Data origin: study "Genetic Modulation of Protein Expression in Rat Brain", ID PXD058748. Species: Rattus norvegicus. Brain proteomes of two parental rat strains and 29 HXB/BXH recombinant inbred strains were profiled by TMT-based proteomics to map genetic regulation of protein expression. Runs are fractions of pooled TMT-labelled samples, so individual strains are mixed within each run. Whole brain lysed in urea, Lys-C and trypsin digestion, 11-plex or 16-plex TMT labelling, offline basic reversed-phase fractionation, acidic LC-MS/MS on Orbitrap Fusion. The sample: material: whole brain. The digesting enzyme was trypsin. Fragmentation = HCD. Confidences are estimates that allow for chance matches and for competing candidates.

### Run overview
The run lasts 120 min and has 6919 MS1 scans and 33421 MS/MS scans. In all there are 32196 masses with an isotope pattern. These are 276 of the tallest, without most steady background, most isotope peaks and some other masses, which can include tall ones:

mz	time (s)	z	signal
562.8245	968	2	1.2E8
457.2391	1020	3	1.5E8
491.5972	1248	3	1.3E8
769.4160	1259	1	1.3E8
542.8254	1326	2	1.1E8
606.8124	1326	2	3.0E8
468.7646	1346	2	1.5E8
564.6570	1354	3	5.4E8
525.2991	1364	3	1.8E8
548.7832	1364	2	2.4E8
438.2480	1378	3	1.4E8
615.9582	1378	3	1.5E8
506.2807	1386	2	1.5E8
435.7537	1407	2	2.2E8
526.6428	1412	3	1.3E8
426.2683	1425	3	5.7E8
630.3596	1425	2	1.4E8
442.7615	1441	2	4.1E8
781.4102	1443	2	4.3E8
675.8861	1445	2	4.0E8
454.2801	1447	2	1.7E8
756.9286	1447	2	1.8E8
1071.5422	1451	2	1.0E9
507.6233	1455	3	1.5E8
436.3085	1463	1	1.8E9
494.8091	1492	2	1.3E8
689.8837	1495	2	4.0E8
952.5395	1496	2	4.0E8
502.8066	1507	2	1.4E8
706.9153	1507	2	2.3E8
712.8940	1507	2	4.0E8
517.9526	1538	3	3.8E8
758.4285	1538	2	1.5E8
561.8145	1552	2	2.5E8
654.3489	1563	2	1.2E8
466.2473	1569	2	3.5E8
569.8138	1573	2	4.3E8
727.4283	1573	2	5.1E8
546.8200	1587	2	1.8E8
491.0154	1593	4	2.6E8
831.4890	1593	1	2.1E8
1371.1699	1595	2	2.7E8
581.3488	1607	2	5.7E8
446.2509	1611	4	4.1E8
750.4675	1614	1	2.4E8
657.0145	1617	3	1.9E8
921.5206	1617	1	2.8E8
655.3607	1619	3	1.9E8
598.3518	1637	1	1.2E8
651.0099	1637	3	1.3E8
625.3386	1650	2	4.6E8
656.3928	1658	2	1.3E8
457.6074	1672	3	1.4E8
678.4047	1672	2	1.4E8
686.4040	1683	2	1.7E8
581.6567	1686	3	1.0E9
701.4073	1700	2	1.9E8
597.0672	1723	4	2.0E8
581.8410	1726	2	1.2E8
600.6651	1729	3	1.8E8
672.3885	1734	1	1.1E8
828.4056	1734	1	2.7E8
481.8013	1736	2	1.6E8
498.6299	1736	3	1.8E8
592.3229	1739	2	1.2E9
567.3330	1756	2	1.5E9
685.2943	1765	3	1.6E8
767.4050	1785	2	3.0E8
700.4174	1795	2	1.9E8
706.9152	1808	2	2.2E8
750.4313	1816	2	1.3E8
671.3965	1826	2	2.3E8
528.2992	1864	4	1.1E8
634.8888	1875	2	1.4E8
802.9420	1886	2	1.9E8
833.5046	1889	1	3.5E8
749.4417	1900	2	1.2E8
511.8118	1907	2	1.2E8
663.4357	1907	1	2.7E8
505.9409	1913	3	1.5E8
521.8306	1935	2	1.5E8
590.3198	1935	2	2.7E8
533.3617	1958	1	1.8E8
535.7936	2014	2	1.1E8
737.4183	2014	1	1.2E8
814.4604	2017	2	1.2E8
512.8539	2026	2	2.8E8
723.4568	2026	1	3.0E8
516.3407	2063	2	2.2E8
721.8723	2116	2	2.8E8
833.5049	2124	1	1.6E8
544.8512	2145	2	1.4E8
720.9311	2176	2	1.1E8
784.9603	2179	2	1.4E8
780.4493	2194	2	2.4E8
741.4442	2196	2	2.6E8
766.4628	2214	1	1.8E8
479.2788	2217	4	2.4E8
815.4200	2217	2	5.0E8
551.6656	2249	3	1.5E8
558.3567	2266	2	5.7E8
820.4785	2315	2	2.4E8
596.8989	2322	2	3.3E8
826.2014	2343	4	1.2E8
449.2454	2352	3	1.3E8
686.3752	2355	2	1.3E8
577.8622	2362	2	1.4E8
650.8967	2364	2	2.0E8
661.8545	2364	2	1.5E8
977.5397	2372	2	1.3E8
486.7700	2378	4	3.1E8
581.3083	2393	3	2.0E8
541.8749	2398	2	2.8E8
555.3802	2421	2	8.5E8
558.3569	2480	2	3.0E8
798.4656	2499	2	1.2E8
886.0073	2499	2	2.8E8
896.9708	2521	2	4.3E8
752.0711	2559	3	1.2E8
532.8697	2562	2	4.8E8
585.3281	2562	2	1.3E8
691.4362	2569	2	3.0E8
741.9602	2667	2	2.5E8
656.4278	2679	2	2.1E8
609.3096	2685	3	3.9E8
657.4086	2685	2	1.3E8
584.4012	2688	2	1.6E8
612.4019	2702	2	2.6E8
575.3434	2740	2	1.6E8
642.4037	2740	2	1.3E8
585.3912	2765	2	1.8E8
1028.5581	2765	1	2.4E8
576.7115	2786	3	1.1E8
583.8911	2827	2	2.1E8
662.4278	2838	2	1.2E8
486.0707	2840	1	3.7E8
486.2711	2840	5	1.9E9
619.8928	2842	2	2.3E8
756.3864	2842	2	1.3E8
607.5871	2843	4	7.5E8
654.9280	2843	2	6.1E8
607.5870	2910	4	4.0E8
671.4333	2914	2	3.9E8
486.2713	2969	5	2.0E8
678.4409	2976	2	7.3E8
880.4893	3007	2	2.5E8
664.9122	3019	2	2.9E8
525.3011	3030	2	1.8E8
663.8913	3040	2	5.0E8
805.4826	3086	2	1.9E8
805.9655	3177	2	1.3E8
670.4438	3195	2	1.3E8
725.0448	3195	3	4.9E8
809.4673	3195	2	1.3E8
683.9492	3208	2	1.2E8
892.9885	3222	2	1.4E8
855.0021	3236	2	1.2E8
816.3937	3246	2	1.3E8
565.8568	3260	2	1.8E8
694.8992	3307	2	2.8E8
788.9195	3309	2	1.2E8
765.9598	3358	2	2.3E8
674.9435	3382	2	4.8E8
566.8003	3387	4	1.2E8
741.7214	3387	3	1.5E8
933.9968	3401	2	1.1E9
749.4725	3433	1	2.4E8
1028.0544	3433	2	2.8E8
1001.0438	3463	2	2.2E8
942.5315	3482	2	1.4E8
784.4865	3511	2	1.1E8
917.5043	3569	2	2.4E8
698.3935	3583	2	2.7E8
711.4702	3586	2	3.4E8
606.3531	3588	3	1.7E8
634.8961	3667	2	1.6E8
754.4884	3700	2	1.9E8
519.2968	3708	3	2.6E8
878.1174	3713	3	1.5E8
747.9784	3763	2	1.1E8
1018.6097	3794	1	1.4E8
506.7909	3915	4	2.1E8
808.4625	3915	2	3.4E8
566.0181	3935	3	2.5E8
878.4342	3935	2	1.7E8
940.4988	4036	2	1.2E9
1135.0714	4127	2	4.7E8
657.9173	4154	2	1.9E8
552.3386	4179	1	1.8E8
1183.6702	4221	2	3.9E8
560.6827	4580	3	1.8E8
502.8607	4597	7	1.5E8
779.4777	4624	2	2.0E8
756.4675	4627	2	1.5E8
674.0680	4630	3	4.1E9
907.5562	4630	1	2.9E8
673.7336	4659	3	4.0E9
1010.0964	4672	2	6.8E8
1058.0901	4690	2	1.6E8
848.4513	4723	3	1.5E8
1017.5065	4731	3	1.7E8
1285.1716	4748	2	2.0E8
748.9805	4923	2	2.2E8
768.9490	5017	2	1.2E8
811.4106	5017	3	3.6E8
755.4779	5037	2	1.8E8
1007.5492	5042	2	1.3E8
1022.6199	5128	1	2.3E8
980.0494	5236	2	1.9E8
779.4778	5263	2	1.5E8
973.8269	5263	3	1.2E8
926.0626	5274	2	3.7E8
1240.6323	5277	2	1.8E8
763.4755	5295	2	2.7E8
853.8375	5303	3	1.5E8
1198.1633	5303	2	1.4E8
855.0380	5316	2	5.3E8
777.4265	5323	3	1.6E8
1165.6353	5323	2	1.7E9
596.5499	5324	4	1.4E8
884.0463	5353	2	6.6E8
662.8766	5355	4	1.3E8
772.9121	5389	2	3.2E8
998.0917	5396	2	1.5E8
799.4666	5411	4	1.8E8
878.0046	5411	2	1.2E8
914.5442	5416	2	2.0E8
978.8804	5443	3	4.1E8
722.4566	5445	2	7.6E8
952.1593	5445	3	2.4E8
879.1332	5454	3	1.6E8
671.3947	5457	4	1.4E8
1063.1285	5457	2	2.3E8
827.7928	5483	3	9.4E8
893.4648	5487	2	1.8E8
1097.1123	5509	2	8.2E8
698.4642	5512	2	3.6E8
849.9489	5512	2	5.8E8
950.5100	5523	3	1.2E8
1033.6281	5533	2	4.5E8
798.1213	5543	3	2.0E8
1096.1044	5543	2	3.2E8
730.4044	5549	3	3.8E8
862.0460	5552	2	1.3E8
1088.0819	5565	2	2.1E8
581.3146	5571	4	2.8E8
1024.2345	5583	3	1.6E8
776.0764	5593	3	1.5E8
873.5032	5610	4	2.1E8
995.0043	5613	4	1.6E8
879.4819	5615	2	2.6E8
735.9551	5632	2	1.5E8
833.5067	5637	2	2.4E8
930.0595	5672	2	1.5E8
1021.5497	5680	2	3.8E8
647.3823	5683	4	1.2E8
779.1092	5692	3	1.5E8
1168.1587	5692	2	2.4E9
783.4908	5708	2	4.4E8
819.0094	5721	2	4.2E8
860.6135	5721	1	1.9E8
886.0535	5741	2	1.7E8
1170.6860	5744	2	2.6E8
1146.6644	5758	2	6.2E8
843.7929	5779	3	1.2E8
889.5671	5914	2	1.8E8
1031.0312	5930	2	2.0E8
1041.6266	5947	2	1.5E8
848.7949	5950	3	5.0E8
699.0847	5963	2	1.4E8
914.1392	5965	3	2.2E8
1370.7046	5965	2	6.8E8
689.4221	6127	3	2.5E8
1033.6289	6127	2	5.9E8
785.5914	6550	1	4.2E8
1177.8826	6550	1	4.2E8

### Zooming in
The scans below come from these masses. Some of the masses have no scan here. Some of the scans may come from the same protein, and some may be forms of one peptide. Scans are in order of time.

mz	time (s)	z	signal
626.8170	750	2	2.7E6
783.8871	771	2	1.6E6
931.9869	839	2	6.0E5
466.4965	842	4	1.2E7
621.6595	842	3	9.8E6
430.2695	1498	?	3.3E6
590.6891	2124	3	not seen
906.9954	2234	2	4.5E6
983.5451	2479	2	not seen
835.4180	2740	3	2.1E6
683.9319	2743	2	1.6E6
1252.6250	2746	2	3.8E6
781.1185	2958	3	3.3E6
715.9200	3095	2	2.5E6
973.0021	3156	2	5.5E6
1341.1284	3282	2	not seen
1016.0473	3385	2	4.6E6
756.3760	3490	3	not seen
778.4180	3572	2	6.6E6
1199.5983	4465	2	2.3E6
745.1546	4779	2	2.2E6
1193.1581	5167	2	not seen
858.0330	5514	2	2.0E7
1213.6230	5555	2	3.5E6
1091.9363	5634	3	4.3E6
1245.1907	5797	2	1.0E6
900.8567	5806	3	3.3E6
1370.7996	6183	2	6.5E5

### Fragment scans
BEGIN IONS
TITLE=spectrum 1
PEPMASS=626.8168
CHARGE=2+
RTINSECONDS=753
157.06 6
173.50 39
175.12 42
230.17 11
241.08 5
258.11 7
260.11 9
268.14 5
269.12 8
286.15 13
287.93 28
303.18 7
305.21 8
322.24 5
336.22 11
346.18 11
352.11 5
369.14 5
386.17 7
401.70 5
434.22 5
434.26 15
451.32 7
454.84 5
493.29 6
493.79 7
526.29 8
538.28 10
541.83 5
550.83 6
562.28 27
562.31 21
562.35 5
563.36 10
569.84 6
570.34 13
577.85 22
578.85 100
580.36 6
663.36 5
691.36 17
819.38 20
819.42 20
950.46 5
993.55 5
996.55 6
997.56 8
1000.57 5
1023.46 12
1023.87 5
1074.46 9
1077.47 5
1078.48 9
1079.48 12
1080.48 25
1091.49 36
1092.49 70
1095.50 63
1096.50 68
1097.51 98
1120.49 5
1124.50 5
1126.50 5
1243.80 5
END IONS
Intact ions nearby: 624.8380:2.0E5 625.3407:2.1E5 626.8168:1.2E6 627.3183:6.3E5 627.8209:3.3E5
Assignments: y_1 +R (175.12), y_2 +Q (303.18), y_3 +M (434.22), y_4 +Q (562.28), y_6 +QE (819.38), b_1 +(tmtpro)-E (434.26), b_2 +Q (562.31), b_3 +E (691.36), b_4 +Q (819.42), b_5 +M (950.46), y_2-NH3 (286.15), a_3 (663.36), whole tag (305.21)
Possible peptides:
  (tmtpro)-EQEQMQR (very high, 99%)
Protein: Neurabin-1 (Ppp1r9a, O35867)

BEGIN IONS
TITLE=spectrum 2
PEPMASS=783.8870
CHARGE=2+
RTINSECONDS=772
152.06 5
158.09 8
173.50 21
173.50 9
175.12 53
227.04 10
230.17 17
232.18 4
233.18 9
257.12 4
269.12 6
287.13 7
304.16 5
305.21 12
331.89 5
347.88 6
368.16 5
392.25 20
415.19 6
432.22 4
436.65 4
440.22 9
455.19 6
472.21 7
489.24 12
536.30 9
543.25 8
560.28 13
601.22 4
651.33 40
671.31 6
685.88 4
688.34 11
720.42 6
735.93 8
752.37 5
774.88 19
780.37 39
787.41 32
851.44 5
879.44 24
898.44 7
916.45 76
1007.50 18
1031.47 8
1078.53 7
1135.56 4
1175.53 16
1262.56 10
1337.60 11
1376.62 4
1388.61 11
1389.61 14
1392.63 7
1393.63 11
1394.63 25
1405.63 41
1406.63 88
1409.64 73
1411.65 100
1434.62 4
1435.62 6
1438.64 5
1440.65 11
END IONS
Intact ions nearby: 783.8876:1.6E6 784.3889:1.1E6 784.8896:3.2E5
Assignments: y_1 +R (175.12), y_2 +E (304.16), y_3 +Q (432.22), y_4 +G (489.24), y_5 +A (560.28), y_6 +Q (688.34), y_7 +V (787.41), y_8 +E (916.45), y_9 +D (1031.47), y_11 +GS (1175.53), b_1 +(tmtpro)-S (392.25), b_3 +GS (536.30), b_4 +D (651.33), b_5 +E (780.37), b_6 +V (879.44), b_7 +Q (1007.50), b_8 +A (1078.53), b_9 +G (1135.56), y_1-NH3 (158.09), y_2-NH3 (287.13), y_3-NH3 (415.19), y_4-NH3 (472.21), y_5-NH3 (543.25), y_6-NH3 (671.31), y_8-H2O (898.44), a_5 (752.37), a_6 (851.44), p-H2O++ (774.88), QAG internal (257.12), whole tag (305.21)
Possible peptides:
  (tmtpro)-SGSDEVQAGQER (very high, 99%)
Protein: Complement C3 (C3, P01026)

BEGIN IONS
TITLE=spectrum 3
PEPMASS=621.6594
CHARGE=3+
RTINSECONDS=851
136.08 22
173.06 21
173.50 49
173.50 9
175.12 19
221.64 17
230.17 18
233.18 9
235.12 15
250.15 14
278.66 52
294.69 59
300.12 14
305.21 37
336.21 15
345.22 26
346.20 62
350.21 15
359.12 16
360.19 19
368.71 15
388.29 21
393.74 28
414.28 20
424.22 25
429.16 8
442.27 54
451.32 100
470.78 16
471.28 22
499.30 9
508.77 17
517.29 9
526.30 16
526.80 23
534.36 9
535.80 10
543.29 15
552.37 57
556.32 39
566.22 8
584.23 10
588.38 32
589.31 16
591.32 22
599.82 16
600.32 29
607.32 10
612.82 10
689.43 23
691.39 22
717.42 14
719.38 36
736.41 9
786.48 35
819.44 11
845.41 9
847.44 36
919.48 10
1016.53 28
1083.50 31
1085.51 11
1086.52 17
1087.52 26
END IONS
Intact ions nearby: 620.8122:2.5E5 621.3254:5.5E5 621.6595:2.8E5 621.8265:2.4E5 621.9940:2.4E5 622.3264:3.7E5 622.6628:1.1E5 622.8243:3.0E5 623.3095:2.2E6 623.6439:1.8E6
Assignments: y_1 +K(tmtpro) (451.32), y_2 +H (588.38), y_2++ (294.69), y_3 +E (717.42), y_5 +SD (919.48), y_6 +P (1016.53), y_6++ (508.77), b_1 +(tmtpro)-H (442.27), b_1++ (221.64), b_2 +G (499.30), b_2++ (250.15), b_3 +G (556.32), b_3++ (278.66), b_4 +Y (719.38), b_4++ (360.19), b_5 +Q (847.44), b_5++ (424.22), y_3-H2O++ (350.21), a_1 (414.28), a_4 (691.39), a_5 (819.44), PSD internal (300.12), PSDE internal (429.16), PSDEH internal (566.22), Imm-Y (136.08), whole tag (305.21)
Possible peptides:
  (tmtpro)-HGGYQPSDEHK(tmtpro) (very high, 99%)
Protein: Creatine kinase B-type (Ckb, P07335)

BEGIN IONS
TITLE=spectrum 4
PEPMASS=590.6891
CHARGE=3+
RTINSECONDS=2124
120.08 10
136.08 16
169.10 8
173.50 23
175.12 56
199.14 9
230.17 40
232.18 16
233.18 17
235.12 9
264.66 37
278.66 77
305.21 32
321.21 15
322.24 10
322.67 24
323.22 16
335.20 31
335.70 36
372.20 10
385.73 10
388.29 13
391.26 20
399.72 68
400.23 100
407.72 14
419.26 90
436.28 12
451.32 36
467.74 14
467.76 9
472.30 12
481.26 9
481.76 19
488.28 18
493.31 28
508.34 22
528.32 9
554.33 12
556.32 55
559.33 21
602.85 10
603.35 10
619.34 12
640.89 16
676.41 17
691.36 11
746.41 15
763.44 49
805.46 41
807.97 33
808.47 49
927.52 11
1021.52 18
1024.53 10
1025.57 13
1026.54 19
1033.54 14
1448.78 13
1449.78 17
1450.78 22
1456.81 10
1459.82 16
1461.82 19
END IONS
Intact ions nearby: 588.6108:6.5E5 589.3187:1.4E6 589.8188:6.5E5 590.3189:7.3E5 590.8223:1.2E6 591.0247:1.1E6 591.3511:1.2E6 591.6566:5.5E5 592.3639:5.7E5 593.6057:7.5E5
Assignments: y_1 +R (175.12), y_6 (691.36), y_9 +ITQ (1033.54), b_6++ (640.89), b_7++ +A (676.41), whole tag (305.21)
Possible peptides:
  (tmtpro)-K(tmtpro)ITQSNAIMR (high, 90%)
Protein: Glutathione S-transferase Mu 1 (Gstm1, P04905)

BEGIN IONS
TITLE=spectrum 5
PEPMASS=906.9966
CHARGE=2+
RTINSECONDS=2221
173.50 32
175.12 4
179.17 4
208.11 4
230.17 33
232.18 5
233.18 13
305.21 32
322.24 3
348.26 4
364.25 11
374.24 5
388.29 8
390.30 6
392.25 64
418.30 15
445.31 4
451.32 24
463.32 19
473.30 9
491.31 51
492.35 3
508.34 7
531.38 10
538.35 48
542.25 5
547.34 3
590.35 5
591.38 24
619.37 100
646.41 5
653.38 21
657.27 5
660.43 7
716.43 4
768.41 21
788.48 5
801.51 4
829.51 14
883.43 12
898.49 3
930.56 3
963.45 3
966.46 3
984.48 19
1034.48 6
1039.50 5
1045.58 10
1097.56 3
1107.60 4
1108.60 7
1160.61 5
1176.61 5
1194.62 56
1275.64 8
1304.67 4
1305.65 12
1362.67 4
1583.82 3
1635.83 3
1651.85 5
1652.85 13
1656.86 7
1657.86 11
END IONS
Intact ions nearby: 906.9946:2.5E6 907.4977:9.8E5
Assignments: y_1 +K(tmtpro) (451.32), y_2 +S (538.35), y_3 +D (653.38), y_4 +D (768.41), y_5 +D (883.43), y_6 +T (984.48), y_7 +L (1097.56), y_8 +P (1194.62), b_1 +(tmtpro)-S (392.25), b_2 +V (491.31), b_3 +Q (619.37), b_4 +P (716.43), b_5 +L (829.51), b_6 +T (930.56), b_7 +D (1045.58), b_8 +D (1160.61), b_9 +D (1275.64), b_10 +S (1362.67), y_6-H2O (966.46), y_8-H2O (1176.61), y_9-H2O (1304.67), y_9-NH3 (1305.65), b_2-H2O (473.30), a_1 (364.25), a_2 (463.32), a_3 (591.38), a_5 (801.51), p-NH3++ (898.49), PLTDD internal (542.25), PLTDDD internal (657.27), whole tag (305.21)
Possible peptides:
  (tmtpro)-SVQPLTDDDSK(tmtpro) (very high, 99%)
Protein: Dual specificity calcium/calmodulin-dependent 3',5'-cyclic nucleotide phosphodiesterase 1B (Pde1b, Q01066)

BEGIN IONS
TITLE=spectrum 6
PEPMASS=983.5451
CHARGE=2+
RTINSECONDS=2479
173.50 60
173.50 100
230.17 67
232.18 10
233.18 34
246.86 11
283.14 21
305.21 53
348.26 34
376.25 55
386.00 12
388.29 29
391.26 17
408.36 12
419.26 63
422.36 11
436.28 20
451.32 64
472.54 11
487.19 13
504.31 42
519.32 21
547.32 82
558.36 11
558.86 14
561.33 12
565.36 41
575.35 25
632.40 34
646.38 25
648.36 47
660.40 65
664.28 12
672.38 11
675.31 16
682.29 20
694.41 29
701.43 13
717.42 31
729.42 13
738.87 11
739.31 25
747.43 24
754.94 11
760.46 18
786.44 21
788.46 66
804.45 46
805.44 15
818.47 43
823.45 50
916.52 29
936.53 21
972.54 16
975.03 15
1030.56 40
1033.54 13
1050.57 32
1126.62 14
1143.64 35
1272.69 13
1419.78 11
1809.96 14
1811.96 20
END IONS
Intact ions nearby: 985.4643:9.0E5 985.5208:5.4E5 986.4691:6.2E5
Assignments: y_1 +K(tmtpro) (451.32), y_2 +N (565.36), y_3 +E (694.41), y_4 +E (823.45), y_5 +I (936.53), y_6 +N (1050.57), y_9 +LQQ (1419.78), b_1 +(tmtpro)-N (419.26), b_2 +Q (547.32), b_3 +L (660.40), b_4 +Q (788.46), b_5 +Q (916.52), b_6 +N (1030.56), b_7 +I (1143.64), b_8 +E (1272.69), y_4-H2O (805.44), y_6-NH3 (1033.54), b_7-NH3 (1126.62), a_1 (391.26), a_2 (519.32), a_3 (632.40), a_4 (760.46), p-NH3++ (975.03), whole tag (305.21)
Possible peptides:
  (tmtpro)-NQLQQNIEENK(tmtpro) (very high, 99%)
Protein: Neurabin-1 (Ppp1r9a, O35867)

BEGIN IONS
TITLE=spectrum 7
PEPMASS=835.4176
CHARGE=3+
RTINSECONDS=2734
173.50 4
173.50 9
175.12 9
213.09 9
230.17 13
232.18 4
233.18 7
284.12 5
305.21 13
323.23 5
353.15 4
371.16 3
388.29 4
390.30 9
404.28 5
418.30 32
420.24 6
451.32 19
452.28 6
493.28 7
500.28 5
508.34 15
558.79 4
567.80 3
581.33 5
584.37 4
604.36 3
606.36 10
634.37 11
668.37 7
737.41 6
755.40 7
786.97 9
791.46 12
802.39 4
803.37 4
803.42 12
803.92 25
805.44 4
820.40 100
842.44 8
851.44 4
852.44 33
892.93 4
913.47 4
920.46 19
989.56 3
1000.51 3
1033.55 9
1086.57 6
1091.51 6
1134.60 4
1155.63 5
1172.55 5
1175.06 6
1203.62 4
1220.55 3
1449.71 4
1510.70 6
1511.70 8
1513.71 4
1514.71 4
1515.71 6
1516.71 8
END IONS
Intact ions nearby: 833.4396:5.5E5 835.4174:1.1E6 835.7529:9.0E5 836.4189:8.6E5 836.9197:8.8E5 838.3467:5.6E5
Assignments: y_1 +K(tmtpro) (451.32), y_2 +G (508.34), y_3 +C(cam) (668.37), y_4 +S (755.40), y_5 +S (842.44), y_6 +A (913.47), y_7 +S (1000.51), b_1 +(tmtpro)-D (420.24), b_3 +LT (634.37), b_6 +GGG (805.44), b_7 +D (920.46), b_8 +L (1033.55), b_9 +T (1134.60), b_10-H2O (1203.62), PDA internal (284.12), SPDA internal (371.16), whole tag (305.21)
Possible peptides:
  (tmtpro)-DLTGGGDLTSPDASASSC(cam)GK(tmtpro) (very high, 99%)
Protein: Neurabin-1 (Ppp1r9a, O35867)

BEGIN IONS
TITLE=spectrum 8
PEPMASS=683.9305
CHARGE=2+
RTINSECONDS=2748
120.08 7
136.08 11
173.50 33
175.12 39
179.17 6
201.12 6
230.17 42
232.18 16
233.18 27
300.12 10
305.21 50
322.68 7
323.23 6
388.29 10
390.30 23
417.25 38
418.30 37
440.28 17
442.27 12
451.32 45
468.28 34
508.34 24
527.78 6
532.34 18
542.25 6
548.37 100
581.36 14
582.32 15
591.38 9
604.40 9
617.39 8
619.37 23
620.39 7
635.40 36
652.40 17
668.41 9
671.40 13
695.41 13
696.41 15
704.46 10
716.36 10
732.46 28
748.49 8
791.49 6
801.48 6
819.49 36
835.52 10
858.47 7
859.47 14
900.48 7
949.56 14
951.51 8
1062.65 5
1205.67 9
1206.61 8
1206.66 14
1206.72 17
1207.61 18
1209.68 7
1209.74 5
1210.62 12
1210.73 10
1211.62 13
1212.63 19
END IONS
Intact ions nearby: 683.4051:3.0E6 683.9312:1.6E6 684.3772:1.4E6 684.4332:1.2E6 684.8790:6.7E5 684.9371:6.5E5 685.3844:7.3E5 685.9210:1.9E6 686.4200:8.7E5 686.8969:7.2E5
Assignments: y_1 +K(tmtpro) (451.32), y_2 +P (548.37), y_3 +S (635.40), y_4 +L (748.49), y_5 +S (835.52), y_6 +N (949.56), b_1 +(tmtpro)-I (418.30), b_2 +N (532.34), b_3 +S (619.37), b_4 +L (732.46), b_5 +S (819.49), y_3-H2O (617.39), b_5-H2O (801.48), a_1 (390.30), a_3 (591.38), a_4 (704.46), a_5 (791.49), whole tag (305.21)
Possible peptides:
  (tmtpro)-INSLSPK(tmtpro) (very high, 99%)
Protein: Leucine-rich glioma-inactivated protein 1 (Lgi1, Q8K4Y5)

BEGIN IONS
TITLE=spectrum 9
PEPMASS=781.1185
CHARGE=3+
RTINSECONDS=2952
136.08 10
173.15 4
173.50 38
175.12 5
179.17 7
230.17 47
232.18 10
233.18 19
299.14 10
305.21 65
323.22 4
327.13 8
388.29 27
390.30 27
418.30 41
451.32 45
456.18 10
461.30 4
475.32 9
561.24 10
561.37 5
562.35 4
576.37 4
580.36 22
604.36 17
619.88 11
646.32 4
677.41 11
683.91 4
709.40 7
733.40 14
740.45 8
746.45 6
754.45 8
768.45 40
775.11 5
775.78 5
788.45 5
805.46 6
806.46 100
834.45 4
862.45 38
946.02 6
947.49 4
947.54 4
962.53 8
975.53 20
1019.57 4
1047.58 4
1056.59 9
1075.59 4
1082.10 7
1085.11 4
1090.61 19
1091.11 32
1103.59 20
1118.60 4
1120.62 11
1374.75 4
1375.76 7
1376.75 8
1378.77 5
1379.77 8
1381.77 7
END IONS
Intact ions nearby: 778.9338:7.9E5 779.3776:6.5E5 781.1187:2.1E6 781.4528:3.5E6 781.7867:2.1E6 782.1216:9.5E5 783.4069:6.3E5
Assignments: y_1 +K(tmtpro) (451.32), y_2 +E (580.36), y_3 +E (709.40), y_4 +P (806.46), y_5++ +K(tmtpro) (619.88), y_6++ +Q (683.91), y_7++ +I (740.45), y_11++ (962.53), b_1 +(tmtpro)-I (418.30), b_2 +G (475.32), b_3 +E (604.36), b_4 +E (733.40), b_5 +E (862.45), b_6 +I (975.53), b_7 +Q (1103.59), b_8++ +K(tmtpro) (768.45), b_11++ +PEE (946.02), y_2-H2O (562.35), y_4-H2O (788.45), a_1 (390.30), a_3 (576.37), a_5 (834.45), a_6 (947.54), a_7 (1075.59), p-H2O+++ (775.11), QK(tmtpro) internal (561.37), whole tag (305.21)
Possible peptides:
  (tmtpro)-IGEEEIQK(tmtpro)PEEK(tmtpro) (very high, 99%)
Protein: Splicing factor 3A subunit 1 (Sf3a1, D3ZQM0)

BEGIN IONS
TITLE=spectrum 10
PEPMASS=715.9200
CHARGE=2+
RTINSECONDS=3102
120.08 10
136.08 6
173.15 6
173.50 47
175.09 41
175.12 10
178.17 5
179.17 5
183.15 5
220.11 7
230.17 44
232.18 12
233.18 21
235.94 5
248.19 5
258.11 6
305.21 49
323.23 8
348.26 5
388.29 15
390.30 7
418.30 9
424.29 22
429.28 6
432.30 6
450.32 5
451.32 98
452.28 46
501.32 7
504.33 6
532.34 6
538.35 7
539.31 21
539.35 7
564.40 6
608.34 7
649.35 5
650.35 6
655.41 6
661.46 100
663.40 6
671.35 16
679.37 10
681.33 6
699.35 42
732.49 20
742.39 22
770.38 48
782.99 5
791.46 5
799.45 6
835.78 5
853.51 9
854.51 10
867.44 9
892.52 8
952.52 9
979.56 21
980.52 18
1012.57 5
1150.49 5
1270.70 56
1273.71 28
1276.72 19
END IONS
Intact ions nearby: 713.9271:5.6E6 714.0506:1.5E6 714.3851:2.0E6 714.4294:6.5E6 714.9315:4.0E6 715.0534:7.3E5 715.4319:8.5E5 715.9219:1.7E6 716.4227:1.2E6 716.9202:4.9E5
Assignments: y_1 +K(tmtpro) (451.32), y_2 +I (564.40), y_3 +P (661.46), y_4 +A (732.49), y_5 +C(cam) (892.52), y_6 +S (979.56), b_1 +(tmtpro)-F (452.28), b_2 +S (539.31), b_3 +C(cam) (699.35), b_4 +A (770.38), b_5 +P (867.44), b_6 +I (980.52), b_3-H2O (681.33), a_1 (424.29), a_3 (671.35), a_4 (742.39), a_6 (952.52), Imm-F (120.08), whole tag (305.21)
Possible peptides:
  (tmtpro)-FSC(cam)APIK(tmtpro) (high, 90%)
  (tmtpro)-FSC(cam)APLK(tmtpro) (very low, 5%)
Protein: Neurabin-1 (Ppp1r9a, O35867)

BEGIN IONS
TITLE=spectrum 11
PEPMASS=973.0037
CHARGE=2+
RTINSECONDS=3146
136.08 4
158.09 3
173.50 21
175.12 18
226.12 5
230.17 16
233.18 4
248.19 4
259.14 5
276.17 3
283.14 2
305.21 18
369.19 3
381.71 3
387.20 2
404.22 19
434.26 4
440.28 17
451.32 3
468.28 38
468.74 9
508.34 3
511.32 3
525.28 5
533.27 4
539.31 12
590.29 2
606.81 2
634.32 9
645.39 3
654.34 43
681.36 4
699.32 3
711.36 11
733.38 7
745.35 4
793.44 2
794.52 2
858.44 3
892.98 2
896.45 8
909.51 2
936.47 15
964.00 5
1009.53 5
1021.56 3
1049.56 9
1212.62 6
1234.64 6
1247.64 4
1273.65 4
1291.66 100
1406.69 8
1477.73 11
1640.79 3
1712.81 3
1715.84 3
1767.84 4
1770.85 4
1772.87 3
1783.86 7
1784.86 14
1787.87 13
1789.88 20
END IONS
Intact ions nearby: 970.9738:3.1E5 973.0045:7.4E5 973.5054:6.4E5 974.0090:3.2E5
Assignments: y_1 +R (175.12), y_2 +T (276.17), y_3 +Q (404.22), y_4 +E (533.27), y_5 +T (634.32), y_6 +V (733.38), y_7 +Y (896.45), y_8 +L (1009.53), y_10 +PQ (1234.64), y_11 +G (1291.66), y_12 +D (1406.69), y_13 +A (1477.73), b_1 +(tmtpro)-Y (468.28), b_2 +A (539.31), b_3 +D (654.34), b_4 +G (711.36), b_6 +PQ (936.47), b_7 +L (1049.56), b_8 +Y (1212.62), y_1-NH3 (158.09), y_2-NH3 (259.14), y_3-NH3 (387.20), y_11-H2O (1273.65), a_1 (440.28), a_2 (511.32), a_7 (1021.56), p-H2O++ (964.00), PQ internal (226.12), GPQ internal (283.14), Imm-Y (136.08), whole tag (305.21)
Possible peptides:
  (tmtpro)-YADGPQLYVTEQTR (very high, 99%)
Protein: Engulfment and cell motility 2 (Elmo2, A0A8I6G6K9)

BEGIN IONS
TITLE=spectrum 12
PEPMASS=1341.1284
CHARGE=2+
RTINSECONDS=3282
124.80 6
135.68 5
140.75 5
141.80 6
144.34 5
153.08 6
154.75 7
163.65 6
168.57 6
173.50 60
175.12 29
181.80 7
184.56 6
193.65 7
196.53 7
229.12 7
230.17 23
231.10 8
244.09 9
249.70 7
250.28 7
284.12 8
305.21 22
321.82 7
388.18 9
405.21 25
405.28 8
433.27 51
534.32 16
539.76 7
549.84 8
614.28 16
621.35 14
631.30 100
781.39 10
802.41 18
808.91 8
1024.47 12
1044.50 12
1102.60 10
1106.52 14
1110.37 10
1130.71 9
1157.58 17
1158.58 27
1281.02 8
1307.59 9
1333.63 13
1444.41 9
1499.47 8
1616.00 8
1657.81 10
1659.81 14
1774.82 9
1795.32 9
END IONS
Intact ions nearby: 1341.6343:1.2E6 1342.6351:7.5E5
Assignments: y_1 +R (175.12), y_3 +TE (405.21), y_5 +PE (631.30), y_9 (1044.50), y_10 +L (1157.58), y_15 (1657.81), b_1 +(tmtpro)-Q (433.27), b_2 +T (534.32), b_3 +S (621.35), b_4 +C(cam) (781.39), b_6 +QD (1024.47), y_3-NH3 (388.18), y_5-NH3 (614.28), a_1 (405.28), DL internal (229.12), ET internal (231.10), QD internal (244.09), whole tag (305.21)
Possible peptides:
  (tmtpro)-QTSC(cam)QDGLSQDLNEAVPETER (high, 90%)
Protein: Neurabin-1 (Ppp1r9a, O35867)

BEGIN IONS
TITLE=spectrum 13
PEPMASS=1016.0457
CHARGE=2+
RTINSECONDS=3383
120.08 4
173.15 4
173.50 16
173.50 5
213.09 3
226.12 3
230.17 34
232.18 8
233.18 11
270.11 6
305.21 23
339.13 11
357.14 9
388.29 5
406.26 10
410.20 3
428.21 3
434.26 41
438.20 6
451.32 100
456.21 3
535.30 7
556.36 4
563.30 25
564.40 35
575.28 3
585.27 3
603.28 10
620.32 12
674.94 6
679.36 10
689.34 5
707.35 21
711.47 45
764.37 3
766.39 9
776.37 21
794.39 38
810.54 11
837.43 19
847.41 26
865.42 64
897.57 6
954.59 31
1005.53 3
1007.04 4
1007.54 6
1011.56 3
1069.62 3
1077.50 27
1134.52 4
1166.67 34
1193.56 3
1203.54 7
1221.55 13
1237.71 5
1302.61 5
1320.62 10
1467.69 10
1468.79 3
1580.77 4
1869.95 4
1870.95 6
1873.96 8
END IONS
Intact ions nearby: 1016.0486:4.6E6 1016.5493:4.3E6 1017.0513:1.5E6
Assignments: y_1 +K(tmtpro) (451.32), y_2 +I (564.40), y_3 +F (711.47), y_4 +V (810.54), y_5 +S (897.57), y_6 +G (954.59), y_7 +D (1069.62), y_8 +P (1166.67), y_9 +A (1237.71), y_12 +GSS (1468.79), b_1 +(tmtpro)-E (434.26), b_2 +E (563.30), b_3 +G (620.32), b_4 +S (707.35), b_5 +S (794.39), b_6 +A (865.42), b_8 +PD (1077.50), b_9 +G (1134.52), b_10 +S (1221.55), b_11 +V (1320.62), b_12 +F (1467.69), b_13 +I (1580.77), b_4-H2O (689.34), b_5-H2O (776.37), b_6-H2O (847.41), b_10-H2O (1203.54), b_11-H2O (1302.61), a_1 (406.26), a_4 (679.36), a_5 (766.39), a_6 (837.43), a_10 (1193.56), p-H2O++ (1007.04), p-NH3++ (1007.54), PD internal (213.09), PDG internal (270.11), PDGS internal (357.14), PDGSV internal (456.21), PDGSVF internal (603.28), Imm-F (120.08), whole tag (305.21)
Possible peptides:
  (tmtpro)-EEGSSAPDGSVFIK(tmtpro) (very high, 99%)
Protein: Tetratricopeptide repeat domain 33 (Ttc33, A0ABK0LRU6)

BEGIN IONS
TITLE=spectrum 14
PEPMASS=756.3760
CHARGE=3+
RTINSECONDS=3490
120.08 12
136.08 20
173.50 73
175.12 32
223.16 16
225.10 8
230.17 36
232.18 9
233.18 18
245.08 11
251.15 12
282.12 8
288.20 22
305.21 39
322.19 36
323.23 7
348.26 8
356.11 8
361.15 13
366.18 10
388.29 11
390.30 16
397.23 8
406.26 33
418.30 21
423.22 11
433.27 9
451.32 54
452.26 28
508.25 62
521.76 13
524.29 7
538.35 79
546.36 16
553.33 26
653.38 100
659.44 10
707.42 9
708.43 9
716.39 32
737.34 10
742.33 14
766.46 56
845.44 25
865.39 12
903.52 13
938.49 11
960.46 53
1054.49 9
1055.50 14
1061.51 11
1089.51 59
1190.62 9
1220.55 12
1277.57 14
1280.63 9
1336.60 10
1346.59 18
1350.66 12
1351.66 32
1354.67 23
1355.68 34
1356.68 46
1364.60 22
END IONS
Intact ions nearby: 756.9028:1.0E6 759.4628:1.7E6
Assignments: y_1 +K(tmtpro) (451.32), y_2 +S (538.35), y_3 +D (653.38), y_4 +L (766.46), y_5 +H (903.52), y_5++ (452.26), y_7++ +GS (524.29), b_1 +(tmtpro)-T (406.26), b_2 +F (553.33), b_3 +Y (716.39), b_4 +E (845.44), b_5 +D (960.46), b_6 +E (1089.51), b_7 +M (1220.55), b_8 +G (1277.57), b_9 +S (1364.60), b_12++ +HLD (865.39), b_9-H2O (1346.59), b_10-H2O++ (742.33), a_6 (1061.51), a_9 (1336.60), HL-CO internal (223.16), SH internal (225.10), ED internal (245.08), HL internal (251.15), GSH internal (282.12), HLD internal (366.18), Imm-F (120.08), Imm-Y (136.08), whole tag (305.21)
Possible peptides:
  (tmtpro)-TFYEDEMGSHLDSK(tmtpro) (very high, 99%)
Protein: A kinase (PRKA) anchor protein 8-like (Akap8l, A0A9K3Y6N0)

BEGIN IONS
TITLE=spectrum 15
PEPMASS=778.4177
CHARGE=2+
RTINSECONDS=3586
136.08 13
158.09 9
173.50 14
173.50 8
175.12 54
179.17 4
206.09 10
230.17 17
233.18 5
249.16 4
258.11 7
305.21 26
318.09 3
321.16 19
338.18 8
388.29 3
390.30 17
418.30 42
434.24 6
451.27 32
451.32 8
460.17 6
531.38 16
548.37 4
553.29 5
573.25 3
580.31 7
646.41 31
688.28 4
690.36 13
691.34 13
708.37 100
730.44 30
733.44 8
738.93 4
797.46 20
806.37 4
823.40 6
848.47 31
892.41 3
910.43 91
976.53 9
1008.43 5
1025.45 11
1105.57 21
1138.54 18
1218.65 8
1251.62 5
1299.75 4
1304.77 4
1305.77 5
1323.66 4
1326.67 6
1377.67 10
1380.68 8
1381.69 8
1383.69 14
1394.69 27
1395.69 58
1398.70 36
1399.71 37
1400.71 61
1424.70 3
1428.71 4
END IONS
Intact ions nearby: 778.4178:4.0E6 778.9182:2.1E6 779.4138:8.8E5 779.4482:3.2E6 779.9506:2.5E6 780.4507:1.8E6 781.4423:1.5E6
Assignments: y_1 +R (175.12), y_2 +Y (338.18), y_3 +L (451.27), y_4 +E (580.31), y_5 +Q (708.37), y_6 +D (823.40), y_7 +S (910.43), y_8 +D (1025.45), y_9 +L (1138.54), b_1 +(tmtpro)-L (418.30), b_2 +L (531.38), b_3 +D (646.41), b_4 +S (733.44), b_5 +D (848.47), b_6 +Q (976.53), b_7 +E (1105.57), b_8 +L (1218.65), y_1-NH3 (158.09), y_2-NH3 (321.16), y_3-NH3 (434.24), y_5-H2O (690.36), y_5-NH3 (691.34), y_6-NH3 (806.37), y_7-H2O (892.41), y_8-NH3 (1008.43), a_1 (390.30), QE internal (258.11), DSD internal (318.09), SDQE internal (460.17), Imm-Y (136.08), whole tag (305.21)
Possible peptides:
  (tmtpro)-LLDSDQELYR (very high, 99%)
Protein: Beta-adrenergic receptor kinase 1 (Grk2, P26817)

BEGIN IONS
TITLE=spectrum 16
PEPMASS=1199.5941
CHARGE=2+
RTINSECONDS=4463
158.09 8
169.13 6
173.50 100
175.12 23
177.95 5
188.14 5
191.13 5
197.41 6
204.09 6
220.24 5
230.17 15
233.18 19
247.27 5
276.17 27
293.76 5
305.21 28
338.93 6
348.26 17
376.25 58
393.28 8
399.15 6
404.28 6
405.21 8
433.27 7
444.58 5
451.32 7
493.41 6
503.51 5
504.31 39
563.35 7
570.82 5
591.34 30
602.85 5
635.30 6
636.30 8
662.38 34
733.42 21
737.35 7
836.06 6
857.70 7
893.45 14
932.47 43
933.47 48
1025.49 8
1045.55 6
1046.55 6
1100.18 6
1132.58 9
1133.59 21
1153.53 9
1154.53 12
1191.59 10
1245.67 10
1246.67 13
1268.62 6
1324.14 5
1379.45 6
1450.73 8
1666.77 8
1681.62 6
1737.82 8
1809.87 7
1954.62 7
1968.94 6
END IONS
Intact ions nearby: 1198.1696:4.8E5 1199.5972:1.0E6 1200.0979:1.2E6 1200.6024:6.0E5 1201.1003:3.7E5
Assignments: y_1 +R (175.12), y_2 +T (276.17), y_3 +E (405.21), y_5 +TE (635.30), y_8 +PVT (932.47), y_9 +L (1045.55), y_10 +S (1132.58), y_11 +I (1245.67), b_1 +(tmtpro)-A (376.25), b_2 +Q (504.31), b_3 +S (591.34), b_4 +A (662.38), b_5 +A (733.42), b_6 +C(cam) (893.45), b_8 +ME (1153.53), y_1-NH3 (158.09), a_1 (348.26), a_3 (563.35), whole tag (305.21), y_8 iso1 (933.47), y_9 iso1 (1046.55), b_8 iso1 (1154.53), y_11 iso1 (1246.67)
Possible peptides:
  (tmtpro)-AQSAAC(cam)MEISLPVTTEETR (very high, 99%)
Protein: Syntaxin binding protein 5L (Stxbp5l, D3ZU84)

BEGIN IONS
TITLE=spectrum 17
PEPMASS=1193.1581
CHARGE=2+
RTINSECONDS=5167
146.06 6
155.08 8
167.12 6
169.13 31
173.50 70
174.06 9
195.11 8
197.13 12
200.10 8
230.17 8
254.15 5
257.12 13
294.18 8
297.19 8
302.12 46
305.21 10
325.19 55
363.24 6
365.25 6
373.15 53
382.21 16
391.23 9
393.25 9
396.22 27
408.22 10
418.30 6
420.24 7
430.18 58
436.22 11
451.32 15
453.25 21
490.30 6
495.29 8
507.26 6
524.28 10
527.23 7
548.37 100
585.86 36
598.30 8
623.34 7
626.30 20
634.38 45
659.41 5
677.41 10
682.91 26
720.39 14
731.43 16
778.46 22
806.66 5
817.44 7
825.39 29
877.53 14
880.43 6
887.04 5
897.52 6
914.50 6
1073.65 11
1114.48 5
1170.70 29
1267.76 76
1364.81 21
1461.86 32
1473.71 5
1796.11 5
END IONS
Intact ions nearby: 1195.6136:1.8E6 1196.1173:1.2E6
Assignments: y_1 +K(tmtpro) (451.32), y_2 +P (548.37), y_3 +E (677.41), y_4 +T (778.46), y_5 +V (877.53), y_7 +PV (1073.65), y_8 +P (1170.70), y_9 +P (1267.76), y_10 +P (1364.81), y_10++ (682.91), y_11 +P (1461.86), y_11++ (731.43), b_1 +(ac)-M (174.06), b_2 +Q (302.12), b_3 +A (373.15), b_4 +G (430.18), b_5 +P (527.23), b_6 +V (626.30), b_8 +QA (825.39), y_3-H2O (659.41), a_1 (146.06), a_6 (598.30), GP internal (155.08), PP-CO internal (167.12), PV-CO internal (169.13), PP internal (195.11), PV internal (197.13), QA internal (200.10), GPV internal (254.15), QAG internal (257.12), VPP internal (294.18), PVQ internal (325.19), GPVQ internal (382.21), VPPP internal (391.23), PPVV internal (393.25), PVQA internal (396.22), PPPVV internal (490.30), PVQAV internal (495.29), PPVVTE internal (623.34), whole tag (305.21)
Possible peptides:
  (ac)-MQAGPVQAVPPPPPVVTEPK(tmtpro) (very high, 99%)
Protein: Splicing factor 3A subunit 1 (Sf3a1, D3ZQM0)

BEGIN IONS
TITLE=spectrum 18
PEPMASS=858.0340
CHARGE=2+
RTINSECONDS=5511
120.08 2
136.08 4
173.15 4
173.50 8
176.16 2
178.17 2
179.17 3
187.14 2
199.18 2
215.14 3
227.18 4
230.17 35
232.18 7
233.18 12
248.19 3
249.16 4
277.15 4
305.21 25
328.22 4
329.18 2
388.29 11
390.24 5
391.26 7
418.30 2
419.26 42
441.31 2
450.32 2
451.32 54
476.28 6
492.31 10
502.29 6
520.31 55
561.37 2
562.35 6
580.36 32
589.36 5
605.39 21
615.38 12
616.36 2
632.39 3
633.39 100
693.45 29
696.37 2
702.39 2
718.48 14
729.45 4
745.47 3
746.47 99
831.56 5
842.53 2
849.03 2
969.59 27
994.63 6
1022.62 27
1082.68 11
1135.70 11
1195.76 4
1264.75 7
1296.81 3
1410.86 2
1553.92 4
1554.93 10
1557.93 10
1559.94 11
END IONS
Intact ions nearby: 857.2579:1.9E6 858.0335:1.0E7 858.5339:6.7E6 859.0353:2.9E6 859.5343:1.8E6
Assignments: y_1 +K(tmtpro) (451.32), y_2 +E (580.36), y_3 +L (693.45), y_5 +IY (969.59), y_6 +I (1082.68), y_7 +L (1195.76), y_8 +T (1296.81), b_1 +(tmtpro)-N (419.26), b_2 +T (520.31), b_3 +L (633.39), b_4 +I (746.47), b_6 +IY (1022.62), b_7 +L (1135.70), b_8 +E (1264.75), y_2-H2O (562.35), b_2-H2O (502.29), b_3-H2O (615.38), b_3-NH3 (616.36), b_4-NH3 (729.45), b_5-NH3 (842.53), a_1 (391.26), a_2 (492.31), a_3 (605.39), a_4 (718.48), a_6 (994.63), p-H2O++ (849.03), TL-CO internal (187.14), LI-CO internal (199.18), TL internal (215.14), LI internal (227.18), IY-CO internal (249.16), IY internal (277.15), TLI internal (328.22), IIY internal (390.24), TLII internal (441.31), Imm-Y (136.08), whole tag (305.21)
Possible peptides:
  (tmtpro)-NTLIIYLEK(tmtpro) (very high, 99%)
Protein: Complement C3 (C3, P01026)

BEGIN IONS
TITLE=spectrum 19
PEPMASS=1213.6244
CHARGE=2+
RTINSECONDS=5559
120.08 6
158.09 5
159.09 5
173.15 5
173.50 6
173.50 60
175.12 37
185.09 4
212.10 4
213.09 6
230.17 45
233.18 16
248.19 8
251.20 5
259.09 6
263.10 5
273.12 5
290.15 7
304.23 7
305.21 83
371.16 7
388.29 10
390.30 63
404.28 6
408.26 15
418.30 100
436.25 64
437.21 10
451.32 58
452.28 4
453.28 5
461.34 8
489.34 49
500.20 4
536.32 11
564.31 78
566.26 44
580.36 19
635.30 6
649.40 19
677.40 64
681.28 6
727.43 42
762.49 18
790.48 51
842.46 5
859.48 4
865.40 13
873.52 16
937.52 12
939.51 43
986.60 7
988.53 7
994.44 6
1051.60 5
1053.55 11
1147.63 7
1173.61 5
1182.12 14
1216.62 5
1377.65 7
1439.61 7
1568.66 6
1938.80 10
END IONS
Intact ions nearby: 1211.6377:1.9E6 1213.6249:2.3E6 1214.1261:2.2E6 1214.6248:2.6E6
Assignments: y_1 +K(tmtpro) (451.32), y_2 +E (580.36), y_3 +F (727.43), y_4 +D (842.46), y_5 +P (939.51), y_6 +N (1053.55), y_7 +Y (1216.62), b_1 +(tmtpro)-M (436.25), b_2 +Q (564.31), b_3 +L (677.40), b_4 +I (790.48), b_5 +M(ox) (937.52), b_5-CH4SO (873.52), b_6-CH4SO (986.60), a_1 (408.26), a_2 (536.32), a_3 (649.40), a_4 (762.49), Imm-F (120.08), whole tag (305.21)
Possible peptides:
  (tmtpro)-MQLIM(ox)LC(cam)YNPDFEK(tmtpro) (very high, 99%)
Protein: Glutathione S-transferase Mu 1 (Gstm1, P04905)

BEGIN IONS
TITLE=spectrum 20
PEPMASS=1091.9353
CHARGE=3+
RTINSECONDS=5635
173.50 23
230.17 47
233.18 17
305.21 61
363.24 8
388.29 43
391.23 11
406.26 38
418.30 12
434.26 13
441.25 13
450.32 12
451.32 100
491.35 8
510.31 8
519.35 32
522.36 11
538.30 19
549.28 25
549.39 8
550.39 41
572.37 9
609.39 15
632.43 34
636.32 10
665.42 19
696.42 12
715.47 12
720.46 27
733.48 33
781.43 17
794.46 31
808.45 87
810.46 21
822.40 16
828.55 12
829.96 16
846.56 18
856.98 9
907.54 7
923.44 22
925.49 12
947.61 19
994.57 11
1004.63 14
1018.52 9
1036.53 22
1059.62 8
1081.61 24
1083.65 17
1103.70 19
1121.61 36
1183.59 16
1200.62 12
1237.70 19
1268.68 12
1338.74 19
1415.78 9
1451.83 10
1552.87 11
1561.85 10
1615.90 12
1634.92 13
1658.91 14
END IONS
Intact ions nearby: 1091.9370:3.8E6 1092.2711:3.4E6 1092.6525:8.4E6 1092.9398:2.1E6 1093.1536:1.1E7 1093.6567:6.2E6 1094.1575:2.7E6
Assignments: y_1 +K(tmtpro) (451.32), y_2 +A (522.36), y_3 +S (609.39), y_4 +S (696.42), y_5 +N (810.46), y_6 +D (925.49), y_8 +PV (1121.61), y_9 +F (1268.68), y_12 +PPV (1561.85), y_12++ (781.43), y_13 +P (1658.91), y_13++ (829.96), b_1 +(tmtpro)-E (434.26), b_2 +D (549.28), b_3 +S (636.32), b_4 +W (822.40), b_5 +T (923.44), b_6 +L (1036.53), b_7 +F (1183.59), b_8 +K(tmtpro) (1615.90), b_8++ (808.45), b_9++ +P (856.98), b_6-H2O (1018.52), a_1 (406.26), PPPV internal (391.23), PPVF internal (441.25), PPPVF internal (538.30), whole tag (305.21)
Possible peptides:
  (tmtpro)-EDSWTLFK(tmtpro)PPPVFPVDNSSAK(tmtpro) (very high, 99%)
Protein: Nuclear FMR1 interacting protein 2 (Nufip2, D3ZC82)
Probably mixed in: (tmtpro)-TILTLTGVSSLEDVK(tmtpro)/2 at m/z 1092.65, with b_2 (519.35), y_2 (550.39), b_3 (632.43), y_3 (665.42), b_4 (733.48), y_4 (794.46), b_5 (846.56), y_5 (907.54), b_6 (947.61), y_6 (994.57), b_7 (1004.63), y_7 (1081.61), b_8 (1103.70), y_9 (1237.70), y_10 (1338.74), y_11 (1451.83), y_12 (1552.87), b_13 (1634.92)

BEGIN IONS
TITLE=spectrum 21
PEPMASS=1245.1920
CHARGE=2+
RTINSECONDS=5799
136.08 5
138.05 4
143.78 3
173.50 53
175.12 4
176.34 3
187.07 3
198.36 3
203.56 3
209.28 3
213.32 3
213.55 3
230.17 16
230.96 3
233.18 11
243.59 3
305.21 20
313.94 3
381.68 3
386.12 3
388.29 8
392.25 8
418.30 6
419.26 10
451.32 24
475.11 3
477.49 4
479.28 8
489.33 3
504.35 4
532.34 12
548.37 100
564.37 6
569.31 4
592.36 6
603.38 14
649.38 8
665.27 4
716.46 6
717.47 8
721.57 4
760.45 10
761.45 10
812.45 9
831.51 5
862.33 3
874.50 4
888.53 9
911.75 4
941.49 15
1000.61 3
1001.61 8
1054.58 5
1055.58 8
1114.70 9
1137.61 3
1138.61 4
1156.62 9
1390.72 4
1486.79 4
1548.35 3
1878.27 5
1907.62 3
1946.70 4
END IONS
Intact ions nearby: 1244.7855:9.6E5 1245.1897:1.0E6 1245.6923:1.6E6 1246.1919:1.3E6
Assignments: y_1 +K(tmtpro) (451.32), y_2 +P (548.37), y_4 +PD (760.45), y_5 +N (874.50), b_1 +(tmtpro)-S (392.25), b_2 +S (479.28), b_3 +L (592.36), b_4 +G (649.38), b_5 +Y (812.45), b_6 +E (941.49), b_7 +I (1054.58), b_8-H2O (1137.61), a_3 (564.37), Imm-Y (136.08), whole tag (305.21), b_8-H2O iso1 (1138.61)
Possible peptides:
  (tmtpro)-SSLGYEITFSLLNPDPK(tmtpro) (very high, 99%)
Protein: GPI-anchor transamidase component PIGS (Pigs, Q5XI31)

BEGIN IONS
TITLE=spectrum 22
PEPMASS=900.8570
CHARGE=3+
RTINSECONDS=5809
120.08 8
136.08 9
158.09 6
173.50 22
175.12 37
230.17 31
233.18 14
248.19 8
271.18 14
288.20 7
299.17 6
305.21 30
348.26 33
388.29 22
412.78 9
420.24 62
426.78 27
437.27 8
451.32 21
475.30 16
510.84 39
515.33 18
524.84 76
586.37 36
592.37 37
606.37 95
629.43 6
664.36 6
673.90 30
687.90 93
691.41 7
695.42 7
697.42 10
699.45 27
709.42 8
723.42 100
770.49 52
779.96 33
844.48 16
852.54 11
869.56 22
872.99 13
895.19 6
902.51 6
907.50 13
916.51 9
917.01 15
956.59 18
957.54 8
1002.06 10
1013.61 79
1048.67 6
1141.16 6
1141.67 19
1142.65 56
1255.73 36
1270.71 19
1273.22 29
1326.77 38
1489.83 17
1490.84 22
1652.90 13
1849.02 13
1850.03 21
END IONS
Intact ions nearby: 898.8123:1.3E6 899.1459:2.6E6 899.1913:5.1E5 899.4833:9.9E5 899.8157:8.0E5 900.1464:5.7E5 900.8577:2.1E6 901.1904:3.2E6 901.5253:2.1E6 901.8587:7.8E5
Assignments: y_1 +R (175.12), y_2 +I (288.20), y_5 +GAV (515.33), y_6 +A (586.37), y_7 +I (699.45), y_8 +A (770.49), y_9 +V (869.56), y_10 +S (956.59), y_11 +G (1013.61), y_12 +E (1142.65), y_13 +L (1255.73), y_14 +A (1326.77), y_15 +Y (1489.83), y_16 +Y (1652.90), y_18 +PV (1849.02), y_19++ +K(tmtpro) (1141.16), b_1 +(tmtpro)-D (420.24), b_2 +K(tmtpro) (852.54), b_2++ (426.78), b_3++ +P (475.30), b_4 +V (1048.67), b_4++ (524.84), b_5++ +Y (606.37), b_6++ +Y (687.90), b_7++ +A (723.42), b_8++ +L (779.96), b_9++ +E (844.48), b_10++ +G (872.99), b_11++ +S (916.51), y_1-NH3 (158.09), y_2-NH3 (271.18), b_11-H2O++ (907.50), b_12-NH3++ (957.54), p-NH3+++ (895.19), AGAV internal (299.17), K(tmtpro)PV internal (629.43), Imm-Y (136.08), whole tag (305.21), b_11++ iso1 (917.01), y_15 iso1 (1490.84), y_18 iso1 (1850.03)
Possible peptides:
  (tmtpro)-DK(tmtpro)PVYYALEGSVAIAGAVIR (very high, 99%)
Protein: Glycerol kinase (Gk, Q63060)

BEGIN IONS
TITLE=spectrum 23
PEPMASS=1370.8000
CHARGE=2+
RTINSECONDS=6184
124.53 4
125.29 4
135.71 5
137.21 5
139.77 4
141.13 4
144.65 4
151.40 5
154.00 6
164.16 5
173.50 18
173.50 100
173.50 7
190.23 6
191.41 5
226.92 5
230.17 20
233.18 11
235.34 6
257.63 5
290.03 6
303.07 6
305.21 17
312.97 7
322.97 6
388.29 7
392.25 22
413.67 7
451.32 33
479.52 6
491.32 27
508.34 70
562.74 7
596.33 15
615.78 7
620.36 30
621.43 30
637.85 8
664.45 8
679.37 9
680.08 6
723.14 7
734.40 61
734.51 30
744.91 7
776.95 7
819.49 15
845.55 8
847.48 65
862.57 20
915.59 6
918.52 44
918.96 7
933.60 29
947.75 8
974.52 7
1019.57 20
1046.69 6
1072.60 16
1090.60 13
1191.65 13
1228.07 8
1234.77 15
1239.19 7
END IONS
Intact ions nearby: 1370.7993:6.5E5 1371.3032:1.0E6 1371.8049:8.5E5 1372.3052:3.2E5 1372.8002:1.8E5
Assignments: y_1 +K(tmtpro) (451.32), y_2 +G (508.34), y_3 +L (621.43), y_4 +L (734.51), y_5 +Q (862.57), y_6 +A (933.60), y_7 +L (1046.69), y_9 +TS (1234.77), b_1 +(tmtpro)-S (392.25), b_2 +V (491.32), b_3 +E (620.36), b_4 +N (734.40), b_5 +L (847.48), b_6 +A (918.52), b_7 +T (1019.57), b_8 +A (1090.60), b_9 +T (1191.65), y_5-NH3 (845.55), b_8-H2O (1072.60), a_5 (819.49), whole tag (305.21)
Possible peptides:
  (tmtpro)-SVENLATATTTLTSLAQLLGK(tmtpro) (very high, 99%)
Protein: GPI-anchor transamidase component PIGS (Pigs, Q5XI31)

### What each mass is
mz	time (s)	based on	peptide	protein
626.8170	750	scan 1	(tmtpro)-EQEQMQR	Ppp1r9a
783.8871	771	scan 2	(tmtpro)-SGSDEVQAGQER	C3
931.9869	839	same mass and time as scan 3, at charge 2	(tmtpro)-HGGYQPSDEHK(tmtpro)	Ckb
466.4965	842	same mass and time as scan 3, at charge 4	(tmtpro)-HGGYQPSDEHK(tmtpro)	Ckb
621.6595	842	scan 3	(tmtpro)-HGGYQPSDEHK(tmtpro)	Ckb
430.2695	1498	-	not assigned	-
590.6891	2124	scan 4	(tmtpro)-K(tmtpro)ITQSNAIMR	Gstm1
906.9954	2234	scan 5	(tmtpro)-SVQPLTDDDSK(tmtpro)	Pde1b
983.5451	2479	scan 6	(tmtpro)-NQLQQNIEENK(tmtpro)	Ppp1r9a
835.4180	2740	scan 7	(tmtpro)-DLTGGGDLTSPDASASSC(cam)GK(tmtpro)	Ppp1r9a
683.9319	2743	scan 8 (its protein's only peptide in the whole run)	(tmtpro)-INSLSPK(tmtpro)	Lgi1 (rests on one peptide)
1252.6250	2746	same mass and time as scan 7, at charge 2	(tmtpro)-DLTGGGDLTSPDASASSC(cam)GK(tmtpro)	Ppp1r9a
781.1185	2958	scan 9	(tmtpro)-IGEEEIQK(tmtpro)PEEK(tmtpro)	Sf3a1
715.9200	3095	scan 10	(tmtpro)-FSC(cam)APIK(tmtpro)	Ppp1r9a
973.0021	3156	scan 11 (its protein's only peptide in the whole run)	(tmtpro)-YADGPQLYVTEQTR	Elmo2 (rests on one peptide)
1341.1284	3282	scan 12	(tmtpro)-QTSC(cam)QDGLSQDLNEAVPETER	Ppp1r9a
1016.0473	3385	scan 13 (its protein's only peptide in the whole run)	(tmtpro)-EEGSSAPDGSVFIK(tmtpro)	Ttc33 (rests on one peptide)
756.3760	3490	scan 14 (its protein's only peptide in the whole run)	(tmtpro)-TFYEDEMGSHLDSK(tmtpro)	Akap8l (rests on one peptide)
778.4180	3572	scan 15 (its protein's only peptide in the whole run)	(tmtpro)-LLDSDQELYR	Grk2 (rests on one peptide)
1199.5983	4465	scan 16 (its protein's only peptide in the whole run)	(tmtpro)-AQSAAC(cam)MEISLPVTTEETR	Stxbp5l (rests on one peptide)
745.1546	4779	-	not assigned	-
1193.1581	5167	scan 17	(ac)-MQAGPVQAVPPPPPVVTEPK(tmtpro)	Sf3a1
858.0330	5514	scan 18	(tmtpro)-NTLIIYLEK(tmtpro)	C3
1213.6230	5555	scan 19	(tmtpro)-MQLIM(ox)LC(cam)YNPDFEK(tmtpro)	Gstm1
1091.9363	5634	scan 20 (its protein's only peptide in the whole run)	(tmtpro)-EDSWTLFK(tmtpro)PPPVFPVDNSSAK(tmtpro)	Nufip2 (rests on one peptide)
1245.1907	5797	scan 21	(tmtpro)-SSLGYEITFSLLNPDPK(tmtpro)	Pigs
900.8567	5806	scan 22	(tmtpro)-DK(tmtpro)PVYYALEGSVAIAGAVIR	Gk
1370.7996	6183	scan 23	(tmtpro)-SVENLATATTTLTSLAQLLGK(tmtpro)	Pigs

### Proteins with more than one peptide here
- Scans 1, 6, 7, 10 and 12: 5 peptides of Neurabin-1 (Ppp1r9a, O35867). These scans cover residues 363-382, 460-466, 717-727, 858-878 and 1074-1080 of its 1095 residues.
- Scans 2 and 18: 2 peptides of Complement C3 (C3, P01026). These scans cover residues 1442-1450 and 1571-1582 of its 1663 residues.
- Scans 4 and 19: 2 peptides of Glutathione S-transferase Mu 1 (Gstm1, P04905). These scans cover residues 69-78 and 109-122 of its 218 residues.
- Scans 9 and 17: 2 peptides of Splicing factor 3A subunit 1 (Sf3a1, D3ZQM0). These scans cover residues 1-20 and 486-497 of its 791 residues.
- Scans 21 and 23: 2 peptides of GPI-anchor transamidase component PIGS (Pigs, Q5XI31). These scans cover residues 223-239 and 431-451 of its 555 residues.